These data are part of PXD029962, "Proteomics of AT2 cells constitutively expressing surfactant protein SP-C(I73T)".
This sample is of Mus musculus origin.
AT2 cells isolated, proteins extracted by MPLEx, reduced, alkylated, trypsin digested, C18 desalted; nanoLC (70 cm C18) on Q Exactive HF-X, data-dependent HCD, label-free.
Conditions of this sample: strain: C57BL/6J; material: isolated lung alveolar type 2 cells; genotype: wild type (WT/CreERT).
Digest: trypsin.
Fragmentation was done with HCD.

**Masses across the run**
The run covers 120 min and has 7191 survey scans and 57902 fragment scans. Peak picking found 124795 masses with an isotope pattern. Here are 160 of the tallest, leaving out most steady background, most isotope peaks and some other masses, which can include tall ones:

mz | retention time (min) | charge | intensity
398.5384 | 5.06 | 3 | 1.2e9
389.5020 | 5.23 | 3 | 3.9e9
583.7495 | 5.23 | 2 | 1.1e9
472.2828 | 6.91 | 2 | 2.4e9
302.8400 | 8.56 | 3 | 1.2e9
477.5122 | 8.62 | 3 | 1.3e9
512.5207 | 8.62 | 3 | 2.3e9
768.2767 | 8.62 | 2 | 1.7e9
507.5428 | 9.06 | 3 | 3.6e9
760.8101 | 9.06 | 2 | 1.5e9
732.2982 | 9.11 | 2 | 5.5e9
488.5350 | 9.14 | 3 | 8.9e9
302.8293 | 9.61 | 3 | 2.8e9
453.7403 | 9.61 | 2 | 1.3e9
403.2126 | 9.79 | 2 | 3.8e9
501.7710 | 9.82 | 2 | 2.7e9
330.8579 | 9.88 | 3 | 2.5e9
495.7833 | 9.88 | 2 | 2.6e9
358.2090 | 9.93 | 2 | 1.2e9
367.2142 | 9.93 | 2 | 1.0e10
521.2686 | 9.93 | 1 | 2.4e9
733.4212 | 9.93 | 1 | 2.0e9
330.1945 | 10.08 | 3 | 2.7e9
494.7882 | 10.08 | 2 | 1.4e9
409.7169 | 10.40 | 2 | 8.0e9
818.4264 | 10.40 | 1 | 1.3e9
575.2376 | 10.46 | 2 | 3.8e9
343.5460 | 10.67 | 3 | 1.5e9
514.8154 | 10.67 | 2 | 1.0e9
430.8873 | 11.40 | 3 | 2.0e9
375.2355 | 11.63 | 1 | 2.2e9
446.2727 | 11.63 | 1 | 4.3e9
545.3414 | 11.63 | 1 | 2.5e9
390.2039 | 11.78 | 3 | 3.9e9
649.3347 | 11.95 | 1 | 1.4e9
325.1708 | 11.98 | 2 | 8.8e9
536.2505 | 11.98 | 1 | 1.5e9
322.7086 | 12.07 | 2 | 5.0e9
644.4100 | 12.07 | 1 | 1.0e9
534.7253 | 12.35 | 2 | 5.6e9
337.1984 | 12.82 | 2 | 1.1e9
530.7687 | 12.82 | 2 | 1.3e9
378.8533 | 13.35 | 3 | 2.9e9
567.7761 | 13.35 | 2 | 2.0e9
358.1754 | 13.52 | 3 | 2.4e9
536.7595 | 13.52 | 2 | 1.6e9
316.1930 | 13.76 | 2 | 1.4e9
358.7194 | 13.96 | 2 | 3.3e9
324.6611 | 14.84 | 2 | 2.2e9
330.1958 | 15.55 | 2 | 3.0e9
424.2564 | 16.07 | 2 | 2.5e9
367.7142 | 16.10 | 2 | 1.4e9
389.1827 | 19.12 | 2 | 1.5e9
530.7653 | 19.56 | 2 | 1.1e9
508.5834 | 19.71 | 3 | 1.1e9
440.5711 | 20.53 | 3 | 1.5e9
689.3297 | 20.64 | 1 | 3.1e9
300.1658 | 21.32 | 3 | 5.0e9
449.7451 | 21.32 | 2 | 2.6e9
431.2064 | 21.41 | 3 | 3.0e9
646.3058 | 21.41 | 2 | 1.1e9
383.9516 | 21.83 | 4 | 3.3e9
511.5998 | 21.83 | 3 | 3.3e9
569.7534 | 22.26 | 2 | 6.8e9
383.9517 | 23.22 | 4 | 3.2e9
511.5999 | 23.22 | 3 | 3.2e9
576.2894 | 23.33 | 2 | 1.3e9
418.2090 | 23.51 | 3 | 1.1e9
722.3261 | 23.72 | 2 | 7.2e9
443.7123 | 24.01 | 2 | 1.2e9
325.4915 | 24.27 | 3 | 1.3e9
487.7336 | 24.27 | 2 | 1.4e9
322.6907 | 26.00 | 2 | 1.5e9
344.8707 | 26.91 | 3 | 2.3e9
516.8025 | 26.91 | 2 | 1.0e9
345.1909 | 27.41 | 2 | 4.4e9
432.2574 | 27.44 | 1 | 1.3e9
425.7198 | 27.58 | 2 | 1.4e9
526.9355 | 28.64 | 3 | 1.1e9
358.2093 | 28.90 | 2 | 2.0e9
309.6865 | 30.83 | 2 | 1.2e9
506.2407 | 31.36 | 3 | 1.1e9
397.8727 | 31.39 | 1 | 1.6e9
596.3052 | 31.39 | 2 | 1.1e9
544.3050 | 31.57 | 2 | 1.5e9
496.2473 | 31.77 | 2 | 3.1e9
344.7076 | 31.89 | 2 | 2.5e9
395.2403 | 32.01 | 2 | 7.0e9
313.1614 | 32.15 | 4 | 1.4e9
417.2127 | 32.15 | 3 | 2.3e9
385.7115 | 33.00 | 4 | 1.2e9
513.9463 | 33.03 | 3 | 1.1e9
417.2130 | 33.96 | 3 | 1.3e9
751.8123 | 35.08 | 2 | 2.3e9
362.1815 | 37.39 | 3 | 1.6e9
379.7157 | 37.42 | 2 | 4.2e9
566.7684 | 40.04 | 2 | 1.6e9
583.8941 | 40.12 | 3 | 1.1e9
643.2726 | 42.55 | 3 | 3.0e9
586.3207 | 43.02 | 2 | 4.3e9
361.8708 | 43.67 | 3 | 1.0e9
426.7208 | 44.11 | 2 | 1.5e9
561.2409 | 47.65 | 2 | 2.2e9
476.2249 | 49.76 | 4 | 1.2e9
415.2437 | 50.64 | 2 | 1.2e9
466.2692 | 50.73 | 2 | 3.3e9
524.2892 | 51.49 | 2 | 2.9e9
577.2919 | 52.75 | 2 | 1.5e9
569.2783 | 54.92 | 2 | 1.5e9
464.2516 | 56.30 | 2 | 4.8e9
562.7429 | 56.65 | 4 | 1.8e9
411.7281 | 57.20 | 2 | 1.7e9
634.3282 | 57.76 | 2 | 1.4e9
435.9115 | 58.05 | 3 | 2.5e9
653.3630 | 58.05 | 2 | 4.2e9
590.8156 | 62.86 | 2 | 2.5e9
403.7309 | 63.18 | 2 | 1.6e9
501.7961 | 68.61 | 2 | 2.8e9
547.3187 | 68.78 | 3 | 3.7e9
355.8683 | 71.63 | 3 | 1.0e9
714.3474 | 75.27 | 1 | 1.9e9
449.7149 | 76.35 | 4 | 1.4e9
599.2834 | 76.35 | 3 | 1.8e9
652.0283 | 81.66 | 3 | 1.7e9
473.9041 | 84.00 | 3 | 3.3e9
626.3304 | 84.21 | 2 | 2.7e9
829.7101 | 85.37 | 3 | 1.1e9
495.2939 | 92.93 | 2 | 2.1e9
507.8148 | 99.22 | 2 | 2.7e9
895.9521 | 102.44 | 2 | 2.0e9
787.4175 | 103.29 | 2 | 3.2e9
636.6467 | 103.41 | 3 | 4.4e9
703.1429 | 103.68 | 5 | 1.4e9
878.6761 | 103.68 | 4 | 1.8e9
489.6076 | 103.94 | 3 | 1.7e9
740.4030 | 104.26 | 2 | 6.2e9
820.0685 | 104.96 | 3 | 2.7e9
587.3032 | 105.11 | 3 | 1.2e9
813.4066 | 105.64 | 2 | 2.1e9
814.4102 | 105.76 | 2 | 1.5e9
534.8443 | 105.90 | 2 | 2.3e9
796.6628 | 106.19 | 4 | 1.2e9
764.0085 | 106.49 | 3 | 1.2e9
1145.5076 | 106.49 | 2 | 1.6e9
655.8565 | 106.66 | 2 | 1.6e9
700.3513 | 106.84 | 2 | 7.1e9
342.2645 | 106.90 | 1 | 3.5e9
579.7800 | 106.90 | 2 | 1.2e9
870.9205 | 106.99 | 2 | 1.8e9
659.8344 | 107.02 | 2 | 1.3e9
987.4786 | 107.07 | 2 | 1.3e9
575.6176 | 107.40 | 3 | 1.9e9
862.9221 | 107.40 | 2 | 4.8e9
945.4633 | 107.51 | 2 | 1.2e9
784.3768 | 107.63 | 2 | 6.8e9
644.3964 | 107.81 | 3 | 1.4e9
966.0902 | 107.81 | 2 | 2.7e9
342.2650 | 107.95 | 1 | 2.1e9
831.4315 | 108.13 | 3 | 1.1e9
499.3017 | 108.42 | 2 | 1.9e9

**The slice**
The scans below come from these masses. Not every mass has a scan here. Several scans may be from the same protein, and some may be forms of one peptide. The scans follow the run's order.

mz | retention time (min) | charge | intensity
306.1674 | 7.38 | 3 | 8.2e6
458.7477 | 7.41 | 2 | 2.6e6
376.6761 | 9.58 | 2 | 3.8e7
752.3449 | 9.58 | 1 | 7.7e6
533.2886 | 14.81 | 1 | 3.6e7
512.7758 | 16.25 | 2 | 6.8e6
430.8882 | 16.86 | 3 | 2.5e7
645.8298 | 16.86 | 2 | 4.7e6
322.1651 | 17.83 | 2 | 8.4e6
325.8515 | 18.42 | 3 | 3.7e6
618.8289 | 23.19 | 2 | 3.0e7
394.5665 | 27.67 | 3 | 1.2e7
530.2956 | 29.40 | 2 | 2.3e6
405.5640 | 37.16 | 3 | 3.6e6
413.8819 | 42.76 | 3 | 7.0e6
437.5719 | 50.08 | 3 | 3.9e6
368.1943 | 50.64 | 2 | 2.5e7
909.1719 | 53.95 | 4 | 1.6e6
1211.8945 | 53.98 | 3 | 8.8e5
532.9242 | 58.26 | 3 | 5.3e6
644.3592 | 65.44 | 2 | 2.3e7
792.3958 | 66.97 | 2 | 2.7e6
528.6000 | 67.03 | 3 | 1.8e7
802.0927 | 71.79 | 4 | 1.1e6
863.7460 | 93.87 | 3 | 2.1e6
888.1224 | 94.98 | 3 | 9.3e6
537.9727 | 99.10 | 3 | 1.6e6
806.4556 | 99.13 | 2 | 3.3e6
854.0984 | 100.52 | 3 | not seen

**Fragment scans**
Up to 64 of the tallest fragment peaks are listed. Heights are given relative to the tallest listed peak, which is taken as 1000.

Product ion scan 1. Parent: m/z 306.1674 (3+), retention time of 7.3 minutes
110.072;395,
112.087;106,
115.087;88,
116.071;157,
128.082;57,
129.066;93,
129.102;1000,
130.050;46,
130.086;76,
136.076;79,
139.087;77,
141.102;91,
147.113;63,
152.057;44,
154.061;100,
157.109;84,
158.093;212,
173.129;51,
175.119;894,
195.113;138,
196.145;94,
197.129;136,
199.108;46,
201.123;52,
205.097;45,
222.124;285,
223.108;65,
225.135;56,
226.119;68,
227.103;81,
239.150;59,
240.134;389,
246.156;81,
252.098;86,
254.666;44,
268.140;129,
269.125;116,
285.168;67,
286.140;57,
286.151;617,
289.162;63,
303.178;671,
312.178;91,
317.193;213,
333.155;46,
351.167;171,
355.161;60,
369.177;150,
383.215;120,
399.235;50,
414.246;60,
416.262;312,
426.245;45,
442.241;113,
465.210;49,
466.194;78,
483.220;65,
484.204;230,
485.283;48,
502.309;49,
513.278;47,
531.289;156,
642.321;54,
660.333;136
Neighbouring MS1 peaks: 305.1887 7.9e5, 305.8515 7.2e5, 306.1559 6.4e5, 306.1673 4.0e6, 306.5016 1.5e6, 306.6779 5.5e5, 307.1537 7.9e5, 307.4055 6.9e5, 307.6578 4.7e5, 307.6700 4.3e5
Match: QKEDLQR
Confidence in the match: confident
Close rivals: none in contention
Annotated peaks: 112.087 -> immonium R-NH3; 157.109 -> y1-H2O; 158.093 -> y1-NH3; 175.119 -> y1; 239.150 -> b2-H2O; 240.134 -> b2-NH3; 285.168 -> y2-H2O; 286.151 -> y2-NH3; 303.178 -> y2; 369.177 -> b3-NH3; 399.235 -> y3-NH3; 416.262 -> y3; 483.220 -> b4-H2O; 484.204 -> b4-NH3; 513.278 -> y4-H2O; 531.289 -> y4; 642.321 -> y5-H2O; 660.333 -> y5

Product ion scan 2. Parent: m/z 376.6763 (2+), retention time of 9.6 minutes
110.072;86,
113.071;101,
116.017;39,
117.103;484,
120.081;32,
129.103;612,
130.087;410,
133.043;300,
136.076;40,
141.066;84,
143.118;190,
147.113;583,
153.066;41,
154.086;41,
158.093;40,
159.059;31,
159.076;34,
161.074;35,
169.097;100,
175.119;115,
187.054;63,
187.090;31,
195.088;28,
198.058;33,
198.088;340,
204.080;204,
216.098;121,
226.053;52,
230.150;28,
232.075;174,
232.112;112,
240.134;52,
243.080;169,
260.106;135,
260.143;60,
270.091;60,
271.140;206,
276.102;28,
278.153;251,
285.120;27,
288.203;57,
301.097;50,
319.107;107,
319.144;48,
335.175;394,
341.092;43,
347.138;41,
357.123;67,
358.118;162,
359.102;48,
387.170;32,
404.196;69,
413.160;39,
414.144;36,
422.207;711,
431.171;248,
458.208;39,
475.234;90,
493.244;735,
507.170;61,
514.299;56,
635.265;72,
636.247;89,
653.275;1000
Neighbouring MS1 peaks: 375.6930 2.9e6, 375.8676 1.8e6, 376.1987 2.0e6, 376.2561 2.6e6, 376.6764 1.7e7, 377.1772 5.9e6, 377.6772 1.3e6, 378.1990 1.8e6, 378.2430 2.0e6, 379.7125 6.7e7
Match: VC[Carbamidomethyl]ASGMK
Confidence in the match: confident
Close rivals: none in contention
Annotated peaks: 129.103 -> y1-H2O; 130.087 -> y1-NH3; 133.043 -> immonium C(cam); 141.066 -> int AS-H2O; 147.113 -> y1; 159.076 -> int AS; 198.088 -> int ASG-H2O; 204.080 -> int C[Carbamidomethyl]A-CO; 216.098 -> int ASG; 232.075 -> int C[Carbamidomethyl]A; 232.112 -> a2; 260.106 -> b2; 260.143 -> y2-H2O; 276.102 -> int SGM; 278.153 -> y2; 301.097 -> int C[Carbamidomethyl]AS-H2O; 319.107 -> int C[Carbamidomethyl]AS; 335.175 -> y3; 347.138 -> int ASGM; 404.196 -> y4-H2O; 422.207 -> y4; 475.234 -> y5-H2O; 493.244 -> y5; 635.265 -> y6-H2O; 636.247 -> y6-NH3; 653.275 -> y6

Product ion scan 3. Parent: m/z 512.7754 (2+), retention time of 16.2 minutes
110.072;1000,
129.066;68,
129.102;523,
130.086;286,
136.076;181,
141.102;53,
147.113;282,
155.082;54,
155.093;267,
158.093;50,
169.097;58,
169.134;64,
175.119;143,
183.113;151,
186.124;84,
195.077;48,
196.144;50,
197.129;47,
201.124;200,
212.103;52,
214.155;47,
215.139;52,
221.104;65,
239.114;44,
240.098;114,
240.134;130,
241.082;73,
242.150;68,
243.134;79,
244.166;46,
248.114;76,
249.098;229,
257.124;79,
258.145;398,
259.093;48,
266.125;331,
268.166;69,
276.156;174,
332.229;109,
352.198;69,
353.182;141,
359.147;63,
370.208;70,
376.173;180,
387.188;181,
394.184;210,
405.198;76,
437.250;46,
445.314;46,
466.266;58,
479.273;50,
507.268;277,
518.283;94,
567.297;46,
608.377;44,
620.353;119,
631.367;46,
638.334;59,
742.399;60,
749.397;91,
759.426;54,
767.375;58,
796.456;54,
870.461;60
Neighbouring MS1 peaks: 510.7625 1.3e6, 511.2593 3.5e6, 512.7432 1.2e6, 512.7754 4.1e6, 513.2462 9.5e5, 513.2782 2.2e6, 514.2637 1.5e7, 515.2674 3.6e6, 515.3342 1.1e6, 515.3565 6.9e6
Match: HQQLLEEK
Confidence in the match: confident
Close rivals: none in contention
Annotated peaks: 110.072 -> immonium H; 129.102 -> y1-H2O; 130.086 -> y1-NH3; 147.113 -> y1; 214.155 -> int QL-CO; 215.139 -> int LE-CO; 241.082 -> int EE-H2O; 242.150 -> int QL; 243.134 -> int LE; 248.114 -> b2-H2O; 249.098 -> b2-NH3; 257.124 -> int QQ; 258.145 -> y2-H2O; 259.093 -> int EE; 266.125 -> b2; 276.156 -> y2; 370.208 -> int QQL; 376.173 -> b3-H2O; 387.188 -> y3-H2O; 394.184 -> b3; 405.198 -> y3; 479.273 -> a4; 507.268 -> b4; 518.283 -> y4; 620.353 -> b5; 631.367 -> y5; 742.399 -> y6-NH3; 749.397 -> b6; 759.426 -> y6; 870.461 -> y7-NH3

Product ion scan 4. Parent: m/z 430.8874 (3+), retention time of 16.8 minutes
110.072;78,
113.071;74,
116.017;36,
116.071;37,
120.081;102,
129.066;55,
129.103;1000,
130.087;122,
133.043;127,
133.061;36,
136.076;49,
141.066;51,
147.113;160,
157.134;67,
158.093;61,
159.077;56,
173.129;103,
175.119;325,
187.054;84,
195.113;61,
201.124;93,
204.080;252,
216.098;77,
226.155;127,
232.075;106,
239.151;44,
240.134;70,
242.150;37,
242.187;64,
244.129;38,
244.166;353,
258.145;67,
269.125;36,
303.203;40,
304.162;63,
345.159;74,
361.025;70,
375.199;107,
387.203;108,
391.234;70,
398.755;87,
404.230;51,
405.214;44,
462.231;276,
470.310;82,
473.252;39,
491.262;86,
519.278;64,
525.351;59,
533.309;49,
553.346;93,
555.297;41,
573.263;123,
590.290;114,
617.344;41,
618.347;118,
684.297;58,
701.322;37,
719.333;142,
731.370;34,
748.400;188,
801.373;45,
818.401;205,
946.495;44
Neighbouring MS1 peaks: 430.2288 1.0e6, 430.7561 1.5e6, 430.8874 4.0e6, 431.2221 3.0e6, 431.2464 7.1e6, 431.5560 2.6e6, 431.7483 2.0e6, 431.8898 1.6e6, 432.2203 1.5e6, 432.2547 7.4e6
Match: C[Carbamidomethyl]AIKVEQSAER
Confidence in the match: confident
Close rivals: none in contention
Annotated peaks: 133.043 -> a1; 158.093 -> y1-NH3; 175.119 -> y1; 204.080 -> a2; 232.075 -> b2; 304.162 -> y2; 345.159 -> b3; 375.199 -> y3; 462.231 -> y4; 473.252 -> b4; 555.297 -> b5-NH3; 573.263 -> y5-NH3; 590.290 -> y5; 701.322 -> y6-H2O; 719.333 -> y6; 801.373 -> y7-NH3; 818.401 -> y7; 946.495 -> y8

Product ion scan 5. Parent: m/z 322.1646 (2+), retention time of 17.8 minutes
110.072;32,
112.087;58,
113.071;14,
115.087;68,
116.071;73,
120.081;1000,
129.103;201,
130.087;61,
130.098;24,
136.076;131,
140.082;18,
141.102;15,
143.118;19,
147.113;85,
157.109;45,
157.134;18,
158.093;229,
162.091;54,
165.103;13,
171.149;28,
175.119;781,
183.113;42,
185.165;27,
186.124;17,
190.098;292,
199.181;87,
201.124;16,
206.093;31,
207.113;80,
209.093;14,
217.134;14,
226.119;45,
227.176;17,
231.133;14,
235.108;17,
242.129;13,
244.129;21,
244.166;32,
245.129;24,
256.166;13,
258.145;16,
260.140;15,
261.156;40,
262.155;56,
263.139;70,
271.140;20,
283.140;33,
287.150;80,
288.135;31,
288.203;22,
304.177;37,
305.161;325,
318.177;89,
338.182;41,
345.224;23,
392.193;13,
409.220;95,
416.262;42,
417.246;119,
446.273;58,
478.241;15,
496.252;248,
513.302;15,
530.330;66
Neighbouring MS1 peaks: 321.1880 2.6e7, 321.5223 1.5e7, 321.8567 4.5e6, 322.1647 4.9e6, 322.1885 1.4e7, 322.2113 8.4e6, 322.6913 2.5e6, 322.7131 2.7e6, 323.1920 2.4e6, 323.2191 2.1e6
Match: unidentified

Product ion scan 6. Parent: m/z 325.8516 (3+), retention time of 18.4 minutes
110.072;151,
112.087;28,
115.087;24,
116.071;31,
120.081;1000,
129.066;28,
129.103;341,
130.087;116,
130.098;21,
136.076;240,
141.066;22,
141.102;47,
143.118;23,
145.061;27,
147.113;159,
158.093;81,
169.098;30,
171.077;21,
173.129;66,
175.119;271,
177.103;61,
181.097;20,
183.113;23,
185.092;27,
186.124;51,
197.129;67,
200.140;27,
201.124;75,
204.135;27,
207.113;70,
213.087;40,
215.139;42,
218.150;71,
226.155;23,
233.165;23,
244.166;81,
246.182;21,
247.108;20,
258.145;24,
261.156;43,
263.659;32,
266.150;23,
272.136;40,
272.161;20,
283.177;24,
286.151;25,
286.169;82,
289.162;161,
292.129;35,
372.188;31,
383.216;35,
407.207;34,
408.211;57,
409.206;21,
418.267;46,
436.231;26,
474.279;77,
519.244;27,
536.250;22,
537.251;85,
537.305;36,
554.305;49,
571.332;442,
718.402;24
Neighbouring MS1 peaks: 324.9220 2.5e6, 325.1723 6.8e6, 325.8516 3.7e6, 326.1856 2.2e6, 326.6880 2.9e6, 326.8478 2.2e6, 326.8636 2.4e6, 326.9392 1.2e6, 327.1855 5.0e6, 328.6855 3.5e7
Match: ISGFPK[Carbamidomethyl]NR
Confidence in the match: fairly confident
Close rivals: none in contention
Annotated peaks: 112.087 -> immonium R-NH3; 120.081 -> immonium F; 145.061 -> int SG; 158.093 -> y1-NH3; 173.129 -> a2; 175.119 -> y1; 183.113 -> b2-H2O; 201.124 -> b2; 258.145 -> b3; 272.136 -> y2-NH3; 283.177 -> int PK[Carbamidomethyl]; 286.169 -> y4++; 289.162 -> y2; 292.129 -> int SGF; 474.279 -> y3; 554.305 -> y4-NH3; 571.332 -> y4; 718.402 -> y5

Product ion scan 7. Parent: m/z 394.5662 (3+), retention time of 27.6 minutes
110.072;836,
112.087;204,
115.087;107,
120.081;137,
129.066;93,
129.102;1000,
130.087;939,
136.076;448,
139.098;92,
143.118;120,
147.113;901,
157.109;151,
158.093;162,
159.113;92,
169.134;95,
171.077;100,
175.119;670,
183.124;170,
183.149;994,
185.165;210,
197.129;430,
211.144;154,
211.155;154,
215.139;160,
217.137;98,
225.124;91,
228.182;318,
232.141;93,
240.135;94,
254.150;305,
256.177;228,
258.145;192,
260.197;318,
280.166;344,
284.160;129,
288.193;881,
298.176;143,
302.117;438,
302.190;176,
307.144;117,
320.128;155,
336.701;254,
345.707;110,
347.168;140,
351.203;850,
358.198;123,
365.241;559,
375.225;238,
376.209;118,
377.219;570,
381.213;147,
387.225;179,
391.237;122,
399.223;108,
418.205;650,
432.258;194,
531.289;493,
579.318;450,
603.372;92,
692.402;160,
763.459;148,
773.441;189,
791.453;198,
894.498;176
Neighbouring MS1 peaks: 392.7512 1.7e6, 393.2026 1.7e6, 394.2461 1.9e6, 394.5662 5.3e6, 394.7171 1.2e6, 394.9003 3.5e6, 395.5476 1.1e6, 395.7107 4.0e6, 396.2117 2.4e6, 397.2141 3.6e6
Match: RVHPISTMIK
Confidence in the match: confident
Close rivals: none in contention
Annotated peaks: 110.072 -> immonium H; 112.087 -> immonium R-NH3; 129.102 -> y1-H2O; 130.087 -> y1-NH3; 147.113 -> y1; 228.182 -> a2; 256.177 -> b2; 260.197 -> y2; 280.166 -> int PIS-H2O; 298.176 -> int PIS; 302.117 -> int STM-H2O; 302.190 -> b5++; 320.128 -> int STM; 336.701 -> b6-H2O++; 345.707 -> b6++; 365.241 -> a3; 375.225 -> b3-H2O; 376.209 -> b3-NH3; 387.225 -> b7-H2O++; 391.237 -> y3; 399.223 -> int PIST; 579.318 -> y5; 603.372 -> b5; 692.402 -> y6; 763.459 -> a7; 773.441 -> b7-H2O; 791.453 -> b7

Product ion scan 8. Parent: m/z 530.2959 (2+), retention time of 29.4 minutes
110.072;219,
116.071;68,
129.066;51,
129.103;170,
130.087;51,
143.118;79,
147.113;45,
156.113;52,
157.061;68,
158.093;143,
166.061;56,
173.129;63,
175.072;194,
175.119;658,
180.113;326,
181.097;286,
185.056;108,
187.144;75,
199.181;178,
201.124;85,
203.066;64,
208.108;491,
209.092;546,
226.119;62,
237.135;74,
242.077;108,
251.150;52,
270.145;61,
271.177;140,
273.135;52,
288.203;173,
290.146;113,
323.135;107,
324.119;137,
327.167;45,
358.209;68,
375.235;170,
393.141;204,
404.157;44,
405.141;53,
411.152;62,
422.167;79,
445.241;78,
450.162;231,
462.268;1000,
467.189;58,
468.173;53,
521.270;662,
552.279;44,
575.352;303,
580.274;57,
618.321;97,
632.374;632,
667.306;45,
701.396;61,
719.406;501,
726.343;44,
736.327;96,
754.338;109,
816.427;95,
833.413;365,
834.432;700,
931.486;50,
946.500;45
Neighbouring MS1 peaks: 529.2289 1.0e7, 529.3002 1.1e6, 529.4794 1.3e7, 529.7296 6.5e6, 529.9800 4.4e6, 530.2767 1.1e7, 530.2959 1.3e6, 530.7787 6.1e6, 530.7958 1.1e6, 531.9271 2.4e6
Match: LLSQNSEIR
Confidence in the match: confident
Close rivals: none in contention
Annotated peaks: 158.093 -> y1-NH3; 175.119 -> y1; 199.181 -> a2; 271.177 -> y2-NH3; 288.203 -> y2; 618.321 -> y5; 833.413 -> y7; 946.500 -> y8
Probably mixed in: QPDSGISSIR (2+, m/z 530.28): 226.119 -> b2; 375.235 -> y3; 462.268 -> y4; 575.352 -> y5; 632.374 -> y6; 719.406 -> y7; 834.432 -> y8; 931.486 -> y9

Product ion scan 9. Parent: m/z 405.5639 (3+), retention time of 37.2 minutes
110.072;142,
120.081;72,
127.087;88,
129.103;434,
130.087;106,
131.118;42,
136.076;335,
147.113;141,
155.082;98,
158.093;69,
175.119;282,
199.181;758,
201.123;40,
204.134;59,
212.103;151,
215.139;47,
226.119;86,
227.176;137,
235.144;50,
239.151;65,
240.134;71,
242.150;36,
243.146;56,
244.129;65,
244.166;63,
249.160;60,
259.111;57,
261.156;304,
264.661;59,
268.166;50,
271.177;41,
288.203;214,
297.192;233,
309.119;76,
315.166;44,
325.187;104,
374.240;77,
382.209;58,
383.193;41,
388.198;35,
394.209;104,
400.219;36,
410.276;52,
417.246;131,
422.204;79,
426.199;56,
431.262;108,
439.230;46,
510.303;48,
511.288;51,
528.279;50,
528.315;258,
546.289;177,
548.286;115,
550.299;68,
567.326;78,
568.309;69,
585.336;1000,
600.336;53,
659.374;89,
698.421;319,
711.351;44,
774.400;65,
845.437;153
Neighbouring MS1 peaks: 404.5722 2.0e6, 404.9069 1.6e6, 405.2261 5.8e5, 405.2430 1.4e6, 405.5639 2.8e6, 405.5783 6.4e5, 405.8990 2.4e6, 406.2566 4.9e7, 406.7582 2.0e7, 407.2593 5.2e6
Match: LQKADIEEIR
Confidence in the match: confident
Close rivals: none in contention
Annotated peaks: 158.093 -> y1-NH3; 175.119 -> y1; 242.150 -> b2; 271.177 -> y2-NH3; 288.203 -> y2; 400.219 -> y3-NH3; 417.246 -> y3; 528.279 -> y4-H2O; 546.289 -> y4; 659.374 -> y5; 774.400 -> y6; 845.437 -> y7
Probably mixed in: ILGPGLNK (2+, m/z 406.26): 147.113 -> y1; 227.176 -> b2; 261.156 -> y2; 374.240 -> y3; 431.262 -> y4; 528.315 -> y5; 585.336 -> y6; 698.421 -> y7

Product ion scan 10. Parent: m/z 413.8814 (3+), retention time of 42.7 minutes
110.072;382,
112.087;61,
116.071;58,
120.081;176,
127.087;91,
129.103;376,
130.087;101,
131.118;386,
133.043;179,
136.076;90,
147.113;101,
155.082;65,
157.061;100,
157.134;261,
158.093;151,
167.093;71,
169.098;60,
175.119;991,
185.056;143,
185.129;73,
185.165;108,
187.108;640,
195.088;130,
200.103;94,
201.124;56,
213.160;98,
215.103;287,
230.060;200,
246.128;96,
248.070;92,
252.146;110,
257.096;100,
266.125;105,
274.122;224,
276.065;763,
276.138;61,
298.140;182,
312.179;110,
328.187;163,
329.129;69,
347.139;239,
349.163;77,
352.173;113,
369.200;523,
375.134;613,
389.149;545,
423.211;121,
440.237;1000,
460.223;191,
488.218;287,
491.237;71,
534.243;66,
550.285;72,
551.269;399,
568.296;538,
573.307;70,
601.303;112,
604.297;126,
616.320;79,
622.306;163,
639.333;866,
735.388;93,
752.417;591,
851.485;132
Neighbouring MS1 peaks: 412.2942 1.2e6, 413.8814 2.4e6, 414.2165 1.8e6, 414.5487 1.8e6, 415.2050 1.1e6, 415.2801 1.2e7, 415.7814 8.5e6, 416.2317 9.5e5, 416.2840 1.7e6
Match: LC[Carbamidomethyl]DVLAQAGHR
Confidence in the match: confident
Close rivals: none in contention
Annotated peaks: 110.072 -> immonium H; 112.087 -> immonium R-NH3; 133.043 -> immonium C(cam); 157.134 -> int LA-CO; 158.093 -> y1-NH3; 167.093 -> int GH-CO; 175.119 -> y1; 185.129 -> int LA; 185.165 -> int VL-CO; 187.108 -> int DV-CO; 195.088 -> int GH; 200.103 -> int AQ; 213.160 -> int VL; 215.103 -> int DV; 246.128 -> a2; 248.070 -> int C[Carbamidomethyl]D-CO; 266.125 -> int AGH; 274.122 -> b2; 276.065 -> int C[Carbamidomethyl]D; 276.138 -> y5-NH3++; 312.179 -> y2; 328.187 -> int DVL; 352.173 -> y3-NH3; 369.200 -> y3; 375.134 -> int C[Carbamidomethyl]DV; 389.149 -> b3; 423.211 -> y4-NH3; 440.237 -> y4; 460.223 -> a4; 488.218 -> b4; 551.269 -> y5-NH3; 568.296 -> y5; 573.307 -> a5; 601.303 -> b5; 622.306 -> y6-NH3; 639.333 -> y6; 735.388 -> y7-NH3; 752.417 -> y7; 851.485 -> y8

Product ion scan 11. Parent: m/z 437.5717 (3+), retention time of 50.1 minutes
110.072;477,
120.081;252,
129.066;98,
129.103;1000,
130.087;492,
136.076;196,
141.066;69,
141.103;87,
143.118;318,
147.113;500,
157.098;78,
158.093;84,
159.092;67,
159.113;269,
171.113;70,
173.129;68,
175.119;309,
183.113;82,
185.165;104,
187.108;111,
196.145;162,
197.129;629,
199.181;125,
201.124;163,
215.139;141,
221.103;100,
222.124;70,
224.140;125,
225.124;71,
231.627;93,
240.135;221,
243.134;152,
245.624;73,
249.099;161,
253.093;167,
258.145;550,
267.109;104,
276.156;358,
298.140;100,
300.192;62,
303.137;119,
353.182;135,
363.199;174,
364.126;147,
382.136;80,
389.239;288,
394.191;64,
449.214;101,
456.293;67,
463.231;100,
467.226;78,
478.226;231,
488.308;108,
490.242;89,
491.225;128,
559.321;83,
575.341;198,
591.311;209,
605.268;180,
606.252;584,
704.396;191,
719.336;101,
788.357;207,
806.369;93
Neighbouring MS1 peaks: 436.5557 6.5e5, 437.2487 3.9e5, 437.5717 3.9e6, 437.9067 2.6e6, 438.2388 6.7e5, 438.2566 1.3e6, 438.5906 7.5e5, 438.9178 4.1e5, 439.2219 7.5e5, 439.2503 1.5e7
Match: QLEHDISVIEK
Confidence in the match: confident
Close rivals: none in contention
Annotated peaks: 110.072 -> immonium H; 129.103 -> y1-H2O; 130.087 -> y1-NH3; 147.113 -> y1; 224.140 -> b2-H2O; 225.124 -> b2-NH3; 245.624 -> b4-H2O++; 258.145 -> y2-H2O; 276.156 -> y2; 300.192 -> int ISV; 303.137 -> b5-H2O++; 353.182 -> b3-H2O; 364.126 -> int EHD-H2O; 382.136 -> int EHD; 389.239 -> y3; 488.308 -> y4; 490.242 -> b4-H2O; 491.225 -> b4-NH3; 575.341 -> y5; 605.268 -> b5-H2O; 606.252 -> b5-NH3; 719.336 -> b6-NH3; 806.369 -> b7-NH3

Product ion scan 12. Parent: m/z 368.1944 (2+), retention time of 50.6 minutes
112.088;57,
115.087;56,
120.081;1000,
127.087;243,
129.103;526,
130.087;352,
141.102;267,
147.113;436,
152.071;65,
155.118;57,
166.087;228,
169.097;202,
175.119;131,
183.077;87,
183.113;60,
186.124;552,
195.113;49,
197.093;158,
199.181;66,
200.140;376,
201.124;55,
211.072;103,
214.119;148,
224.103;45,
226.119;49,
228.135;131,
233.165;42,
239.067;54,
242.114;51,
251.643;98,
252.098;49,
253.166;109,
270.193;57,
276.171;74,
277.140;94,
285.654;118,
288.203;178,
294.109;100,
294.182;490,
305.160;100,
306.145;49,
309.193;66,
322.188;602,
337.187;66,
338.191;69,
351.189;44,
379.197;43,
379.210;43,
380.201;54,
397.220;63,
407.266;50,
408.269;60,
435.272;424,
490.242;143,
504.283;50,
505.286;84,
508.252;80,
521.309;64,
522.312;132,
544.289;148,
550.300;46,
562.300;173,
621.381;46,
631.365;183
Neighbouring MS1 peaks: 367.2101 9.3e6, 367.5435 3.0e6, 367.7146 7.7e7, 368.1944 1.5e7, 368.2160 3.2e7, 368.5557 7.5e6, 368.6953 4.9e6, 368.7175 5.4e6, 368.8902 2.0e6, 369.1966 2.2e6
Match: unassigned

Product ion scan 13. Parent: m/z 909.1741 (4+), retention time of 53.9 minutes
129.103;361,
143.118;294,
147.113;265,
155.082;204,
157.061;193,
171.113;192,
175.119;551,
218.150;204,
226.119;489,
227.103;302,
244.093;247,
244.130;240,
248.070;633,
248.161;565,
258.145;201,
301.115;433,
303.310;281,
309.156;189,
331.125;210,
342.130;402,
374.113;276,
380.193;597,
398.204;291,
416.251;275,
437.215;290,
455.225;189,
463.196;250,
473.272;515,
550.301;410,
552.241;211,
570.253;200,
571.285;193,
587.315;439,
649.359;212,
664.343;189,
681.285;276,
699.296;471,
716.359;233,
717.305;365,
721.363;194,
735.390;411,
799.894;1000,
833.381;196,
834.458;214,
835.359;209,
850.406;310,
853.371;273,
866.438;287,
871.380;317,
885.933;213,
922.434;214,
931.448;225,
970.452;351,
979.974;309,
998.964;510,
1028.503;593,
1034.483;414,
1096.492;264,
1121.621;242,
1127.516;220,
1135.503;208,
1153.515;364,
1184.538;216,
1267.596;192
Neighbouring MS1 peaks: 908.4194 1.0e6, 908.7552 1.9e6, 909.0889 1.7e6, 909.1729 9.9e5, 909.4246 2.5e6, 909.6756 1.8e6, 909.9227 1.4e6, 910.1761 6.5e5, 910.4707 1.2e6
Match: SGIGTGDEPGPQGLNGEAGPEDPSRETPSQENGPTAK
Confidence in the match: confident
Close rivals: none in contention
Annotated peaks: 129.103 -> y1-H2O; 143.118 -> int GI-CO; 147.113 -> y1; 155.082 -> int PG; 171.113 -> int GI; 218.150 -> y2; 226.119 -> int PQ; 227.103 -> int EP; 244.093 -> int EN; 258.145 -> b3; 301.115 -> int NGE; 331.125 -> int GTGD; 342.130 -> int DEP; 380.193 -> int PGPQ; 398.204 -> b5-H2O; 416.251 -> y4; 437.215 -> int PGPQG; 455.225 -> b6-H2O; 473.272 -> y5; 550.301 -> int PGPQGL; 570.253 -> b7-H2O; 571.285 -> int PSRET; 587.315 -> y6; 699.296 -> b8-H2O; 716.359 -> y7; 717.305 -> b8; 799.894 -> y15++; 853.371 -> b10-H2O; 871.380 -> b10; 931.448 -> y9; 970.452 -> y18++; 998.964 -> y19++; 1028.503 -> y10; 1034.483 -> y20++; 1096.492 -> b12; 1127.516 -> y22++; 1135.503 -> b13-H2O; 1153.515 -> b13; 1184.538 -> y23++

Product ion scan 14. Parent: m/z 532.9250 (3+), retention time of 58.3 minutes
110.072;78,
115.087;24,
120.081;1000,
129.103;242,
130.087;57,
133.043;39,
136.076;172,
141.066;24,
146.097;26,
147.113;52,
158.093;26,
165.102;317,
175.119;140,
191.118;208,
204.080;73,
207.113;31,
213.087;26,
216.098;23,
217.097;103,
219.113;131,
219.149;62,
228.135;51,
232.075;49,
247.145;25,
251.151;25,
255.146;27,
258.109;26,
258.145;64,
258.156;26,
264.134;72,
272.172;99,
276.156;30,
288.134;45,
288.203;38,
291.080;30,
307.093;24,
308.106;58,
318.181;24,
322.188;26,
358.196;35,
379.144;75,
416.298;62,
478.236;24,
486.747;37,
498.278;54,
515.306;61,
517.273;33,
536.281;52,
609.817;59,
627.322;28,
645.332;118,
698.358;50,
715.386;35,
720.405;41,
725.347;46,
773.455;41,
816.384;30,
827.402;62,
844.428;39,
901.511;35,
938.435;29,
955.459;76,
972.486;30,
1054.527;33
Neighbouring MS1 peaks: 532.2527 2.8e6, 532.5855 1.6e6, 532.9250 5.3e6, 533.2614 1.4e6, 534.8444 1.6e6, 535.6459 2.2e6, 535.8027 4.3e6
Match: FC[Carbamidomethyl]AFVQEAESRPR
Confidence in the match: confident
Close rivals: none in contention
Annotated peaks: 120.081 -> immonium F; 133.043 -> immonium C(cam); 158.093 -> y1-NH3; 175.119 -> y1; 191.118 -> int AF-CO; 204.080 -> int C[Carbamidomethyl]A-CO; 219.113 -> int AF; 219.149 -> int FV-CO; 228.135 -> int VQ; 232.075 -> int C[Carbamidomethyl]A; 247.145 -> int FV; 255.146 -> y2-NH3; 258.109 -> int QE; 258.156 -> y4++; 272.172 -> y2; 308.106 -> b2; 318.181 -> int AFV; 358.196 -> y6++; 379.144 -> b3; 478.236 -> y8-NH3++; 486.747 -> y8++; 498.278 -> y4-NH3; 515.306 -> y4; 536.281 -> y9++; 609.817 -> y10++; 627.322 -> y5-NH3; 645.332 -> y11++; 698.358 -> y6-NH3; 715.386 -> y6; 725.347 -> y12++; 827.402 -> y7-NH3; 844.428 -> y7; 955.459 -> y8-NH3; 972.486 -> y8; 1054.527 -> y9-NH3

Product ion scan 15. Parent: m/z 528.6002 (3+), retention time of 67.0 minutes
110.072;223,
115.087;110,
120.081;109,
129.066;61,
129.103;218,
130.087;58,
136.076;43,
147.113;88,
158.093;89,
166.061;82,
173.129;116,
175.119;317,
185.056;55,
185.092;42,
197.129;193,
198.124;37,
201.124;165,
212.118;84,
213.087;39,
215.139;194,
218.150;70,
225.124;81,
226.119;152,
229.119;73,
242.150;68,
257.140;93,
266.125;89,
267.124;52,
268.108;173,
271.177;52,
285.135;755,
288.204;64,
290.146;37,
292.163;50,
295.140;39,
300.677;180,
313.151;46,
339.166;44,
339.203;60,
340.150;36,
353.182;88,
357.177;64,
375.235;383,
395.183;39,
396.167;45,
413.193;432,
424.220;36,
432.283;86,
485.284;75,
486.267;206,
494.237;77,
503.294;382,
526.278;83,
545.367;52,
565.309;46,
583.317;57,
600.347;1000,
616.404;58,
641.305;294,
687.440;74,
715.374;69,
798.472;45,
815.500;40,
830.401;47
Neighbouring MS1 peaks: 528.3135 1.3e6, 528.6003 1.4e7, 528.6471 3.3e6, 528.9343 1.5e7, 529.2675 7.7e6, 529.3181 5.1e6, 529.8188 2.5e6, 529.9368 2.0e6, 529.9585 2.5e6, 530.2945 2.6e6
Match: FHQLDIDDPQSIR
Confidence in the match: confident
Close rivals: none in contention
Annotated peaks: 110.072 -> immonium H; 120.081 -> immonium F; 158.093 -> y1-NH3; 173.129 -> int SI-CO; 175.119 -> y1; 185.092 -> int DP-CO; 198.124 -> int PQ-CO; 201.124 -> int SI; 213.087 -> int DP; 226.119 -> int PQ; 229.119 -> int LD; 242.150 -> int QL; 257.140 -> a2; 266.125 -> int HQ; 267.124 -> b2-H2O; 271.177 -> y2-NH3; 285.135 -> b2; 288.204 -> y2; 292.163 -> y5-NH3++; 295.140 -> int PQS-H2O; 300.677 -> y5++; 313.151 -> int PQS; 357.177 -> int QLD; 375.235 -> y3; 395.183 -> b3-H2O; 396.167 -> b3-NH3; 413.193 -> b3; 485.284 -> y4-H2O; 486.267 -> y4-NH3; 494.237 -> int HQLD; 503.294 -> y4; 526.278 -> b4; 583.317 -> y5-NH3; 600.347 -> y5; 641.305 -> b5; 715.374 -> y6; 830.401 -> y7
Probably mixed in: EIQAALTLAK (2+, m/z 529.32): 147.113 -> y1; 218.150 -> y2; 432.283 -> y4; 545.367 -> y5; 616.404 -> y6; 687.440 -> y7; 815.500 -> y8

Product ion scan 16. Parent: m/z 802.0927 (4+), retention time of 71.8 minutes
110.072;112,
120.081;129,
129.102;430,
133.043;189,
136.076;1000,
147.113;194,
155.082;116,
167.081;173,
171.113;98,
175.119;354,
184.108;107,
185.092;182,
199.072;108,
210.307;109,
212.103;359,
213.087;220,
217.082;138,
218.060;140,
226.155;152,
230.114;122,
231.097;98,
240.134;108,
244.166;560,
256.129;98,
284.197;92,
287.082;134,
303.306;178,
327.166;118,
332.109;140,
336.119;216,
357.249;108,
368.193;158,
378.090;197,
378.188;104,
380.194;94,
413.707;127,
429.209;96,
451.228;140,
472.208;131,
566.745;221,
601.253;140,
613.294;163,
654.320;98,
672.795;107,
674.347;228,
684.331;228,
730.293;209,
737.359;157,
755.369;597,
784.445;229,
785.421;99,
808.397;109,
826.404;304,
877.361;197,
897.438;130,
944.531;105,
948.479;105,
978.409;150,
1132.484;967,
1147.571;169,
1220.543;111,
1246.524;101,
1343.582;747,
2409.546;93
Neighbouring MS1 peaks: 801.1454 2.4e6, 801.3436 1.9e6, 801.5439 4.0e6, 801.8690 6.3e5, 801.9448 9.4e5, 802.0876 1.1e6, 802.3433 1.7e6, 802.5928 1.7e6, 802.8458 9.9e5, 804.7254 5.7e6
Match: TPGAAASGAAAASEDGSC[Carbamidomethyl]GC[Carbamidomethyl]LPNPGTFEEC[Carbamidomethyl]HR
Confidence in the match: confident
Close rivals: none in contention
Annotated peaks: 110.072 -> immonium H; 120.081 -> immonium F; 133.043 -> immonium C(cam); 155.082 -> int PG; 171.113 -> a2; 175.119 -> y1; 184.108 -> int PN-CO; 199.072 -> int SE-H2O; 212.103 -> int PN; 217.082 -> int SE; 218.060 -> int C[Carbamidomethyl]G; 230.114 -> int AAS; 256.129 -> b3; 327.166 -> b4; 332.109 -> int SED; 368.193 -> int PGAAA; 378.090 -> int C[Carbamidomethyl]GC[Carbamidomethyl]; 380.194 -> b5-H2O; 451.228 -> b6-H2O; 472.208 -> y3; 566.745 -> y9++; 601.253 -> y4; 613.294 -> b8; 684.331 -> b9; 730.293 -> y5; 737.359 -> b10-H2O; 755.369 -> b10; 808.397 -> b11-H2O; 826.404 -> b11; 877.361 -> y6; 897.438 -> b12; 978.409 -> y7; 1132.484 -> y9; 1246.524 -> y10; 1343.582 -> y11

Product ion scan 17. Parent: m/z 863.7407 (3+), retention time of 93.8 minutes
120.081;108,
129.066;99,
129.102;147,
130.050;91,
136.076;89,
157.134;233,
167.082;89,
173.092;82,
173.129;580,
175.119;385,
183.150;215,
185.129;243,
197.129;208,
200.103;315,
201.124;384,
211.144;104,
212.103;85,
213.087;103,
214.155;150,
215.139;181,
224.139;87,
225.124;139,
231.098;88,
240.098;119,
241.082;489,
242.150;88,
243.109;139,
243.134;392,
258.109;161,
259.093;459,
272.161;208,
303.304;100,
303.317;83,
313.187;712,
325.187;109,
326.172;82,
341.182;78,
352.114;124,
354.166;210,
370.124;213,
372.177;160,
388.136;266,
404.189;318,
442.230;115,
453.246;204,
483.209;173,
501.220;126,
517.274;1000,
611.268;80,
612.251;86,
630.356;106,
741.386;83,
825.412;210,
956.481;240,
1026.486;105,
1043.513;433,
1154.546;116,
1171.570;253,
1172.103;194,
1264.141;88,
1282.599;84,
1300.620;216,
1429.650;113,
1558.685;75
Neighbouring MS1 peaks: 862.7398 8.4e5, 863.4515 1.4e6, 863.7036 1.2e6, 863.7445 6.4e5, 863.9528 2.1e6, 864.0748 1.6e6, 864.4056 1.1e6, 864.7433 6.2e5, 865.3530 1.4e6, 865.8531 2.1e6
Match: not identified

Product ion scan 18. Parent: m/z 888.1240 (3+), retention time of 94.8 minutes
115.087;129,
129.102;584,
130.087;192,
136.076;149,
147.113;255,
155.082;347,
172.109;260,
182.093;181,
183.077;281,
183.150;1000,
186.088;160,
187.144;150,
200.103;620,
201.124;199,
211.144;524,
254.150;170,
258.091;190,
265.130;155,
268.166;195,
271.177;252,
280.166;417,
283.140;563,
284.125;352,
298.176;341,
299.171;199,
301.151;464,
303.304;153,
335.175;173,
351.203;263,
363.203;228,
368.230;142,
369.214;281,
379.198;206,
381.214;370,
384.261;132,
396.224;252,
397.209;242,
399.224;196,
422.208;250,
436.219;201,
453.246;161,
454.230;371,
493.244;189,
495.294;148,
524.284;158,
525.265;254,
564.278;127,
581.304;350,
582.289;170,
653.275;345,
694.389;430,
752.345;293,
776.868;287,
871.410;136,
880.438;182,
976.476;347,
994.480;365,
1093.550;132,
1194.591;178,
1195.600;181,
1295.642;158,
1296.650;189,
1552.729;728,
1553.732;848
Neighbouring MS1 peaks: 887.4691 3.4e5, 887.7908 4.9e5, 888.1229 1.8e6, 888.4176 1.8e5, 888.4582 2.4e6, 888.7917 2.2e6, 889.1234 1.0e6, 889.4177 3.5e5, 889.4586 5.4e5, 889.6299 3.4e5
Against scan 2, the neutral mass is about 1910.01 Da heavier. Recurring here: that scan's y1, y3, y4, y5 and y6.
Match: QATLGAGLPISTPC[Carbamidomethyl]TTVNKVC[Carbamidomethyl]ASGMK
Confidence in the match: confident
Close rivals: none in contention
Annotated peaks: 129.102 -> y1-H2O; 130.087 -> y1-NH3; 147.113 -> y1; 172.109 -> a2; 182.093 -> b2-H2O; 183.077 -> b2-NH3; 183.150 -> int LP-CO; 186.088 -> int GAG; 200.103 -> b2; 201.124 -> int IS; 211.144 -> int LP; 258.091 -> int PC[Carbamidomethyl]; 268.166 -> int GLP; 280.166 -> int PIS-H2O; 283.140 -> b3-H2O; 284.125 -> b3-NH3; 298.176 -> int PIS; 299.171 -> int LGAG; 301.151 -> b3; 335.175 -> y3; 396.224 -> b4-H2O; 397.209 -> b4-NH3; 399.224 -> int PIST; 422.208 -> y4; 453.246 -> b5-H2O; 454.230 -> b5-NH3; 493.244 -> y5; 524.284 -> b6-H2O; 525.265 -> b6-NH3; 581.304 -> b7-H2O; 582.289 -> b7-NH3; 653.275 -> y6; 694.389 -> b8-H2O; 752.345 -> y7; 776.868 -> y14++; 880.438 -> y8; 976.476 -> y9-H2O; 994.480 -> y9; 1093.550 -> y10; 1194.591 -> y11; 1195.600 -> y11 isotope; 1295.642 -> y12; 1296.650 -> y12 isotope; 1552.729 -> y14; 1553.732 -> y14 isotope

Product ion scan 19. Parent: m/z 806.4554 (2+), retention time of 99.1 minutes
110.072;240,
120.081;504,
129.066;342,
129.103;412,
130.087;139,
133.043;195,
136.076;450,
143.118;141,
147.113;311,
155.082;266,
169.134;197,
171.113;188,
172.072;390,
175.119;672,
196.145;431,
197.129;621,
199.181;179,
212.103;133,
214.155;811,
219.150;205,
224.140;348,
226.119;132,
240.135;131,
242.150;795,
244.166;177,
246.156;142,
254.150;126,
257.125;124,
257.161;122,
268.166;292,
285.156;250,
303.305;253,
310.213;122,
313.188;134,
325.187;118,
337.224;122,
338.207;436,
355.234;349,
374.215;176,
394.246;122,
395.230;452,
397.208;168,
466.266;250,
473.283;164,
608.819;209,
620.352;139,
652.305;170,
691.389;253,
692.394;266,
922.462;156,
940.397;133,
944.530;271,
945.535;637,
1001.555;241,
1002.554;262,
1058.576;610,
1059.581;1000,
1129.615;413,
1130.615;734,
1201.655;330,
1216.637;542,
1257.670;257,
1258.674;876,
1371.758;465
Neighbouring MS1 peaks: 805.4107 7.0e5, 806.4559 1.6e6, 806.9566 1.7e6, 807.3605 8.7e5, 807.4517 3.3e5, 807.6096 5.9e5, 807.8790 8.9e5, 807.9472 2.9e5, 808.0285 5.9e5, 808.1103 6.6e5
Match: QLLGAAGGPGVAFVQAR
Confidence in the match: confident
Close rivals: none in contention
Annotated peaks: 120.081 -> immonium F; 175.119 -> y1; 212.103 -> int GGP; 214.155 -> a2; 224.140 -> b2-H2O; 242.150 -> b2; 246.156 -> y2; 254.150 -> int PGV; 257.125 -> int GAAG; 313.188 -> int LGAA; 325.187 -> int PGVA; 337.224 -> b3-H2O; 338.207 -> b3-NH3; 355.234 -> b3; 374.215 -> y3; 394.246 -> b4-H2O; 395.230 -> b4-NH3; 466.266 -> b5-NH3; 473.283 -> y4; 620.352 -> y5; 691.389 -> y6; 944.530 -> y9; 1001.555 -> y10; 1002.554 -> y10 isotope; 1058.576 -> y11; 1129.615 -> y12; 1257.670 -> y14

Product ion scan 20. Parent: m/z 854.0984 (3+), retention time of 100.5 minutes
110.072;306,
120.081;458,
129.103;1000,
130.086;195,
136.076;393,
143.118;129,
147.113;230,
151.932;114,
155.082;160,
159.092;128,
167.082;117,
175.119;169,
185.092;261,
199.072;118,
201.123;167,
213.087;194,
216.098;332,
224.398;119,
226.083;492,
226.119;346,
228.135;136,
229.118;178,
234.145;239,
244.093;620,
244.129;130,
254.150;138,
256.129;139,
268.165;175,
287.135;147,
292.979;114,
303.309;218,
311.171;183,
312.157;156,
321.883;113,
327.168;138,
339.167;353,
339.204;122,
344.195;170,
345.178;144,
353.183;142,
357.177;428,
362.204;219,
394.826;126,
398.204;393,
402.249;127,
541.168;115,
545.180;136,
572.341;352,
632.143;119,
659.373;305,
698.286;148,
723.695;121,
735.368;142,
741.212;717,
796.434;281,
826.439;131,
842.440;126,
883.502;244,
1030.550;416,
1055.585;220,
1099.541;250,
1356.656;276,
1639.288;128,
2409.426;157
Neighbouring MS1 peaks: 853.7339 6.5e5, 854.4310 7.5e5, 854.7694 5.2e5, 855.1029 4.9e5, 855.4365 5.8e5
Match: ENLLDKFGSVTPDGQYHSPIQSK
Confidence in the match: fairly confident
Close rivals: none in contention
Annotated peaks: 110.072 -> immonium H; 120.081 -> immonium F; 129.103 -> y1-H2O; 130.086 -> y1-NH3; 136.076 -> immonium Y; 147.113 -> y1; 216.098 -> a2; 226.083 -> b2-H2O; 226.119 -> int GSV-H2O; 234.145 -> y2; 244.093 -> b2; 244.129 -> int GSV; 339.167 -> b3-H2O; 339.204 -> int PIQ; 344.195 -> y3-H2O; 345.178 -> y3-NH3; 357.177 -> b3; 362.204 -> y3; 572.341 -> y5; 659.373 -> y6; 698.286 -> int PDGQYH; 735.368 -> y20+++; 796.434 -> y7; 842.440 -> b7-H2O; 1356.656 -> y12

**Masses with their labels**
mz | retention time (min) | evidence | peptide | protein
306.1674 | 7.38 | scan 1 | QKEDLQR | Nucb2 (or a close relative)
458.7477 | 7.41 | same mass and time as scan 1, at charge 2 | QKEDLQR | Nucb2 (or a close relative)
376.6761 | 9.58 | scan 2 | VC[Carbamidomethyl]ASGMK | Acat1
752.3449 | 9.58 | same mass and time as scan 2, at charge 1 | VC[Carbamidomethyl]ASGMK | Acat1
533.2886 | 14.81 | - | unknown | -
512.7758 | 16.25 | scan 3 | HQQLLEEK | Myh10
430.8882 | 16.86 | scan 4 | C[Carbamidomethyl]AIKVEQSAER | Ap1b1 (or a close relative)
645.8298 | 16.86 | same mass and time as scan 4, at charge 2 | C[Carbamidomethyl]AIKVEQSAER | Ap1b1 (or a close relative)
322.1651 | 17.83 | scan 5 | unknown | -
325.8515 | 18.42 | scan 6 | ISGFPK[Carbamidomethyl]NR | Ldha
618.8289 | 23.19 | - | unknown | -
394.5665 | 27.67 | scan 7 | RVHPISTMIK | Ldha
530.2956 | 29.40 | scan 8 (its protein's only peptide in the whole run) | LLSQNSEIR | Rsph14 (rests on one peptide)
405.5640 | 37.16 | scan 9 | LQKADIEEIR | Nucb2
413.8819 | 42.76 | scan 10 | LC[Carbamidomethyl]DVLAQAGHR | Suox
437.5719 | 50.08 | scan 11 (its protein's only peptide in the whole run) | QLEHDISVIEK | Enkur (rests on one peptide)
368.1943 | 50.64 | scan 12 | unknown | -
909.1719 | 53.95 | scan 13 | SGIGTGDEPGPQGLNGEAGPEDPSRETPSQENGPTAK | Ppm1g
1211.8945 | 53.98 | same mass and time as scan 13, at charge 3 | SGIGTGDEPGPQGLNGEAGPEDPSRETPSQENGPTAK | Ppm1g
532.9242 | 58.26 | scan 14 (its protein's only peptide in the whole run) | FC[Carbamidomethyl]AFVQEAESRPR | Arhgef1 (rests on one peptide)
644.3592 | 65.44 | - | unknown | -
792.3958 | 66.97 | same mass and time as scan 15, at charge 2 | FHQLDIDDPQSIR | Cbr3
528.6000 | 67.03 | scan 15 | FHQLDIDDPQSIR | Cbr3
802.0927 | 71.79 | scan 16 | TPGAAASGAAAASEDGSC[Carbamidomethyl]GC[Carbamidomethyl]LPNPGTFEEC[Carbamidomethyl]HR | Tomm40
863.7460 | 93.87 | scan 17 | unknown | -
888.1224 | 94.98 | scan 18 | QATLGAGLPISTPC[Carbamidomethyl]TTVNKVC[Carbamidomethyl]ASGMK | Acat1
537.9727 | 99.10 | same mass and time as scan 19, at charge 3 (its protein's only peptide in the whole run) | QLLGAAGGPGVAFVQAR | Cln6 (rests on one peptide)
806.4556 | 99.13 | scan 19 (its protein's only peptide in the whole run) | QLLGAAGGPGVAFVQAR | Cln6 (rests on one peptide)
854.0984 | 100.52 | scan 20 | ENLLDKFGSVTPDGQYHSPIQSK | Acoxl

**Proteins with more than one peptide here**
- Scans 1 and 9: 2 peptides of Nucleobindin-2 (Nucb2, P81117). These scans cover residues 75-84 and 371-377 of its 420 residues. 1 of the peptides could also come from a close relative.
- Scans 2 and 18: 2 peptides of Acetyl-CoA acetyltransferase, mitochondrial (Acat1, Q8QZT1). These scans cover residues 103-128 of its 424 residues.
- Scans 6 and 7: 2 peptides of L-lactate dehydrogenase A chain (Ldha, P06151). These scans cover residues 150-157 and 269-278 of its 332 residues.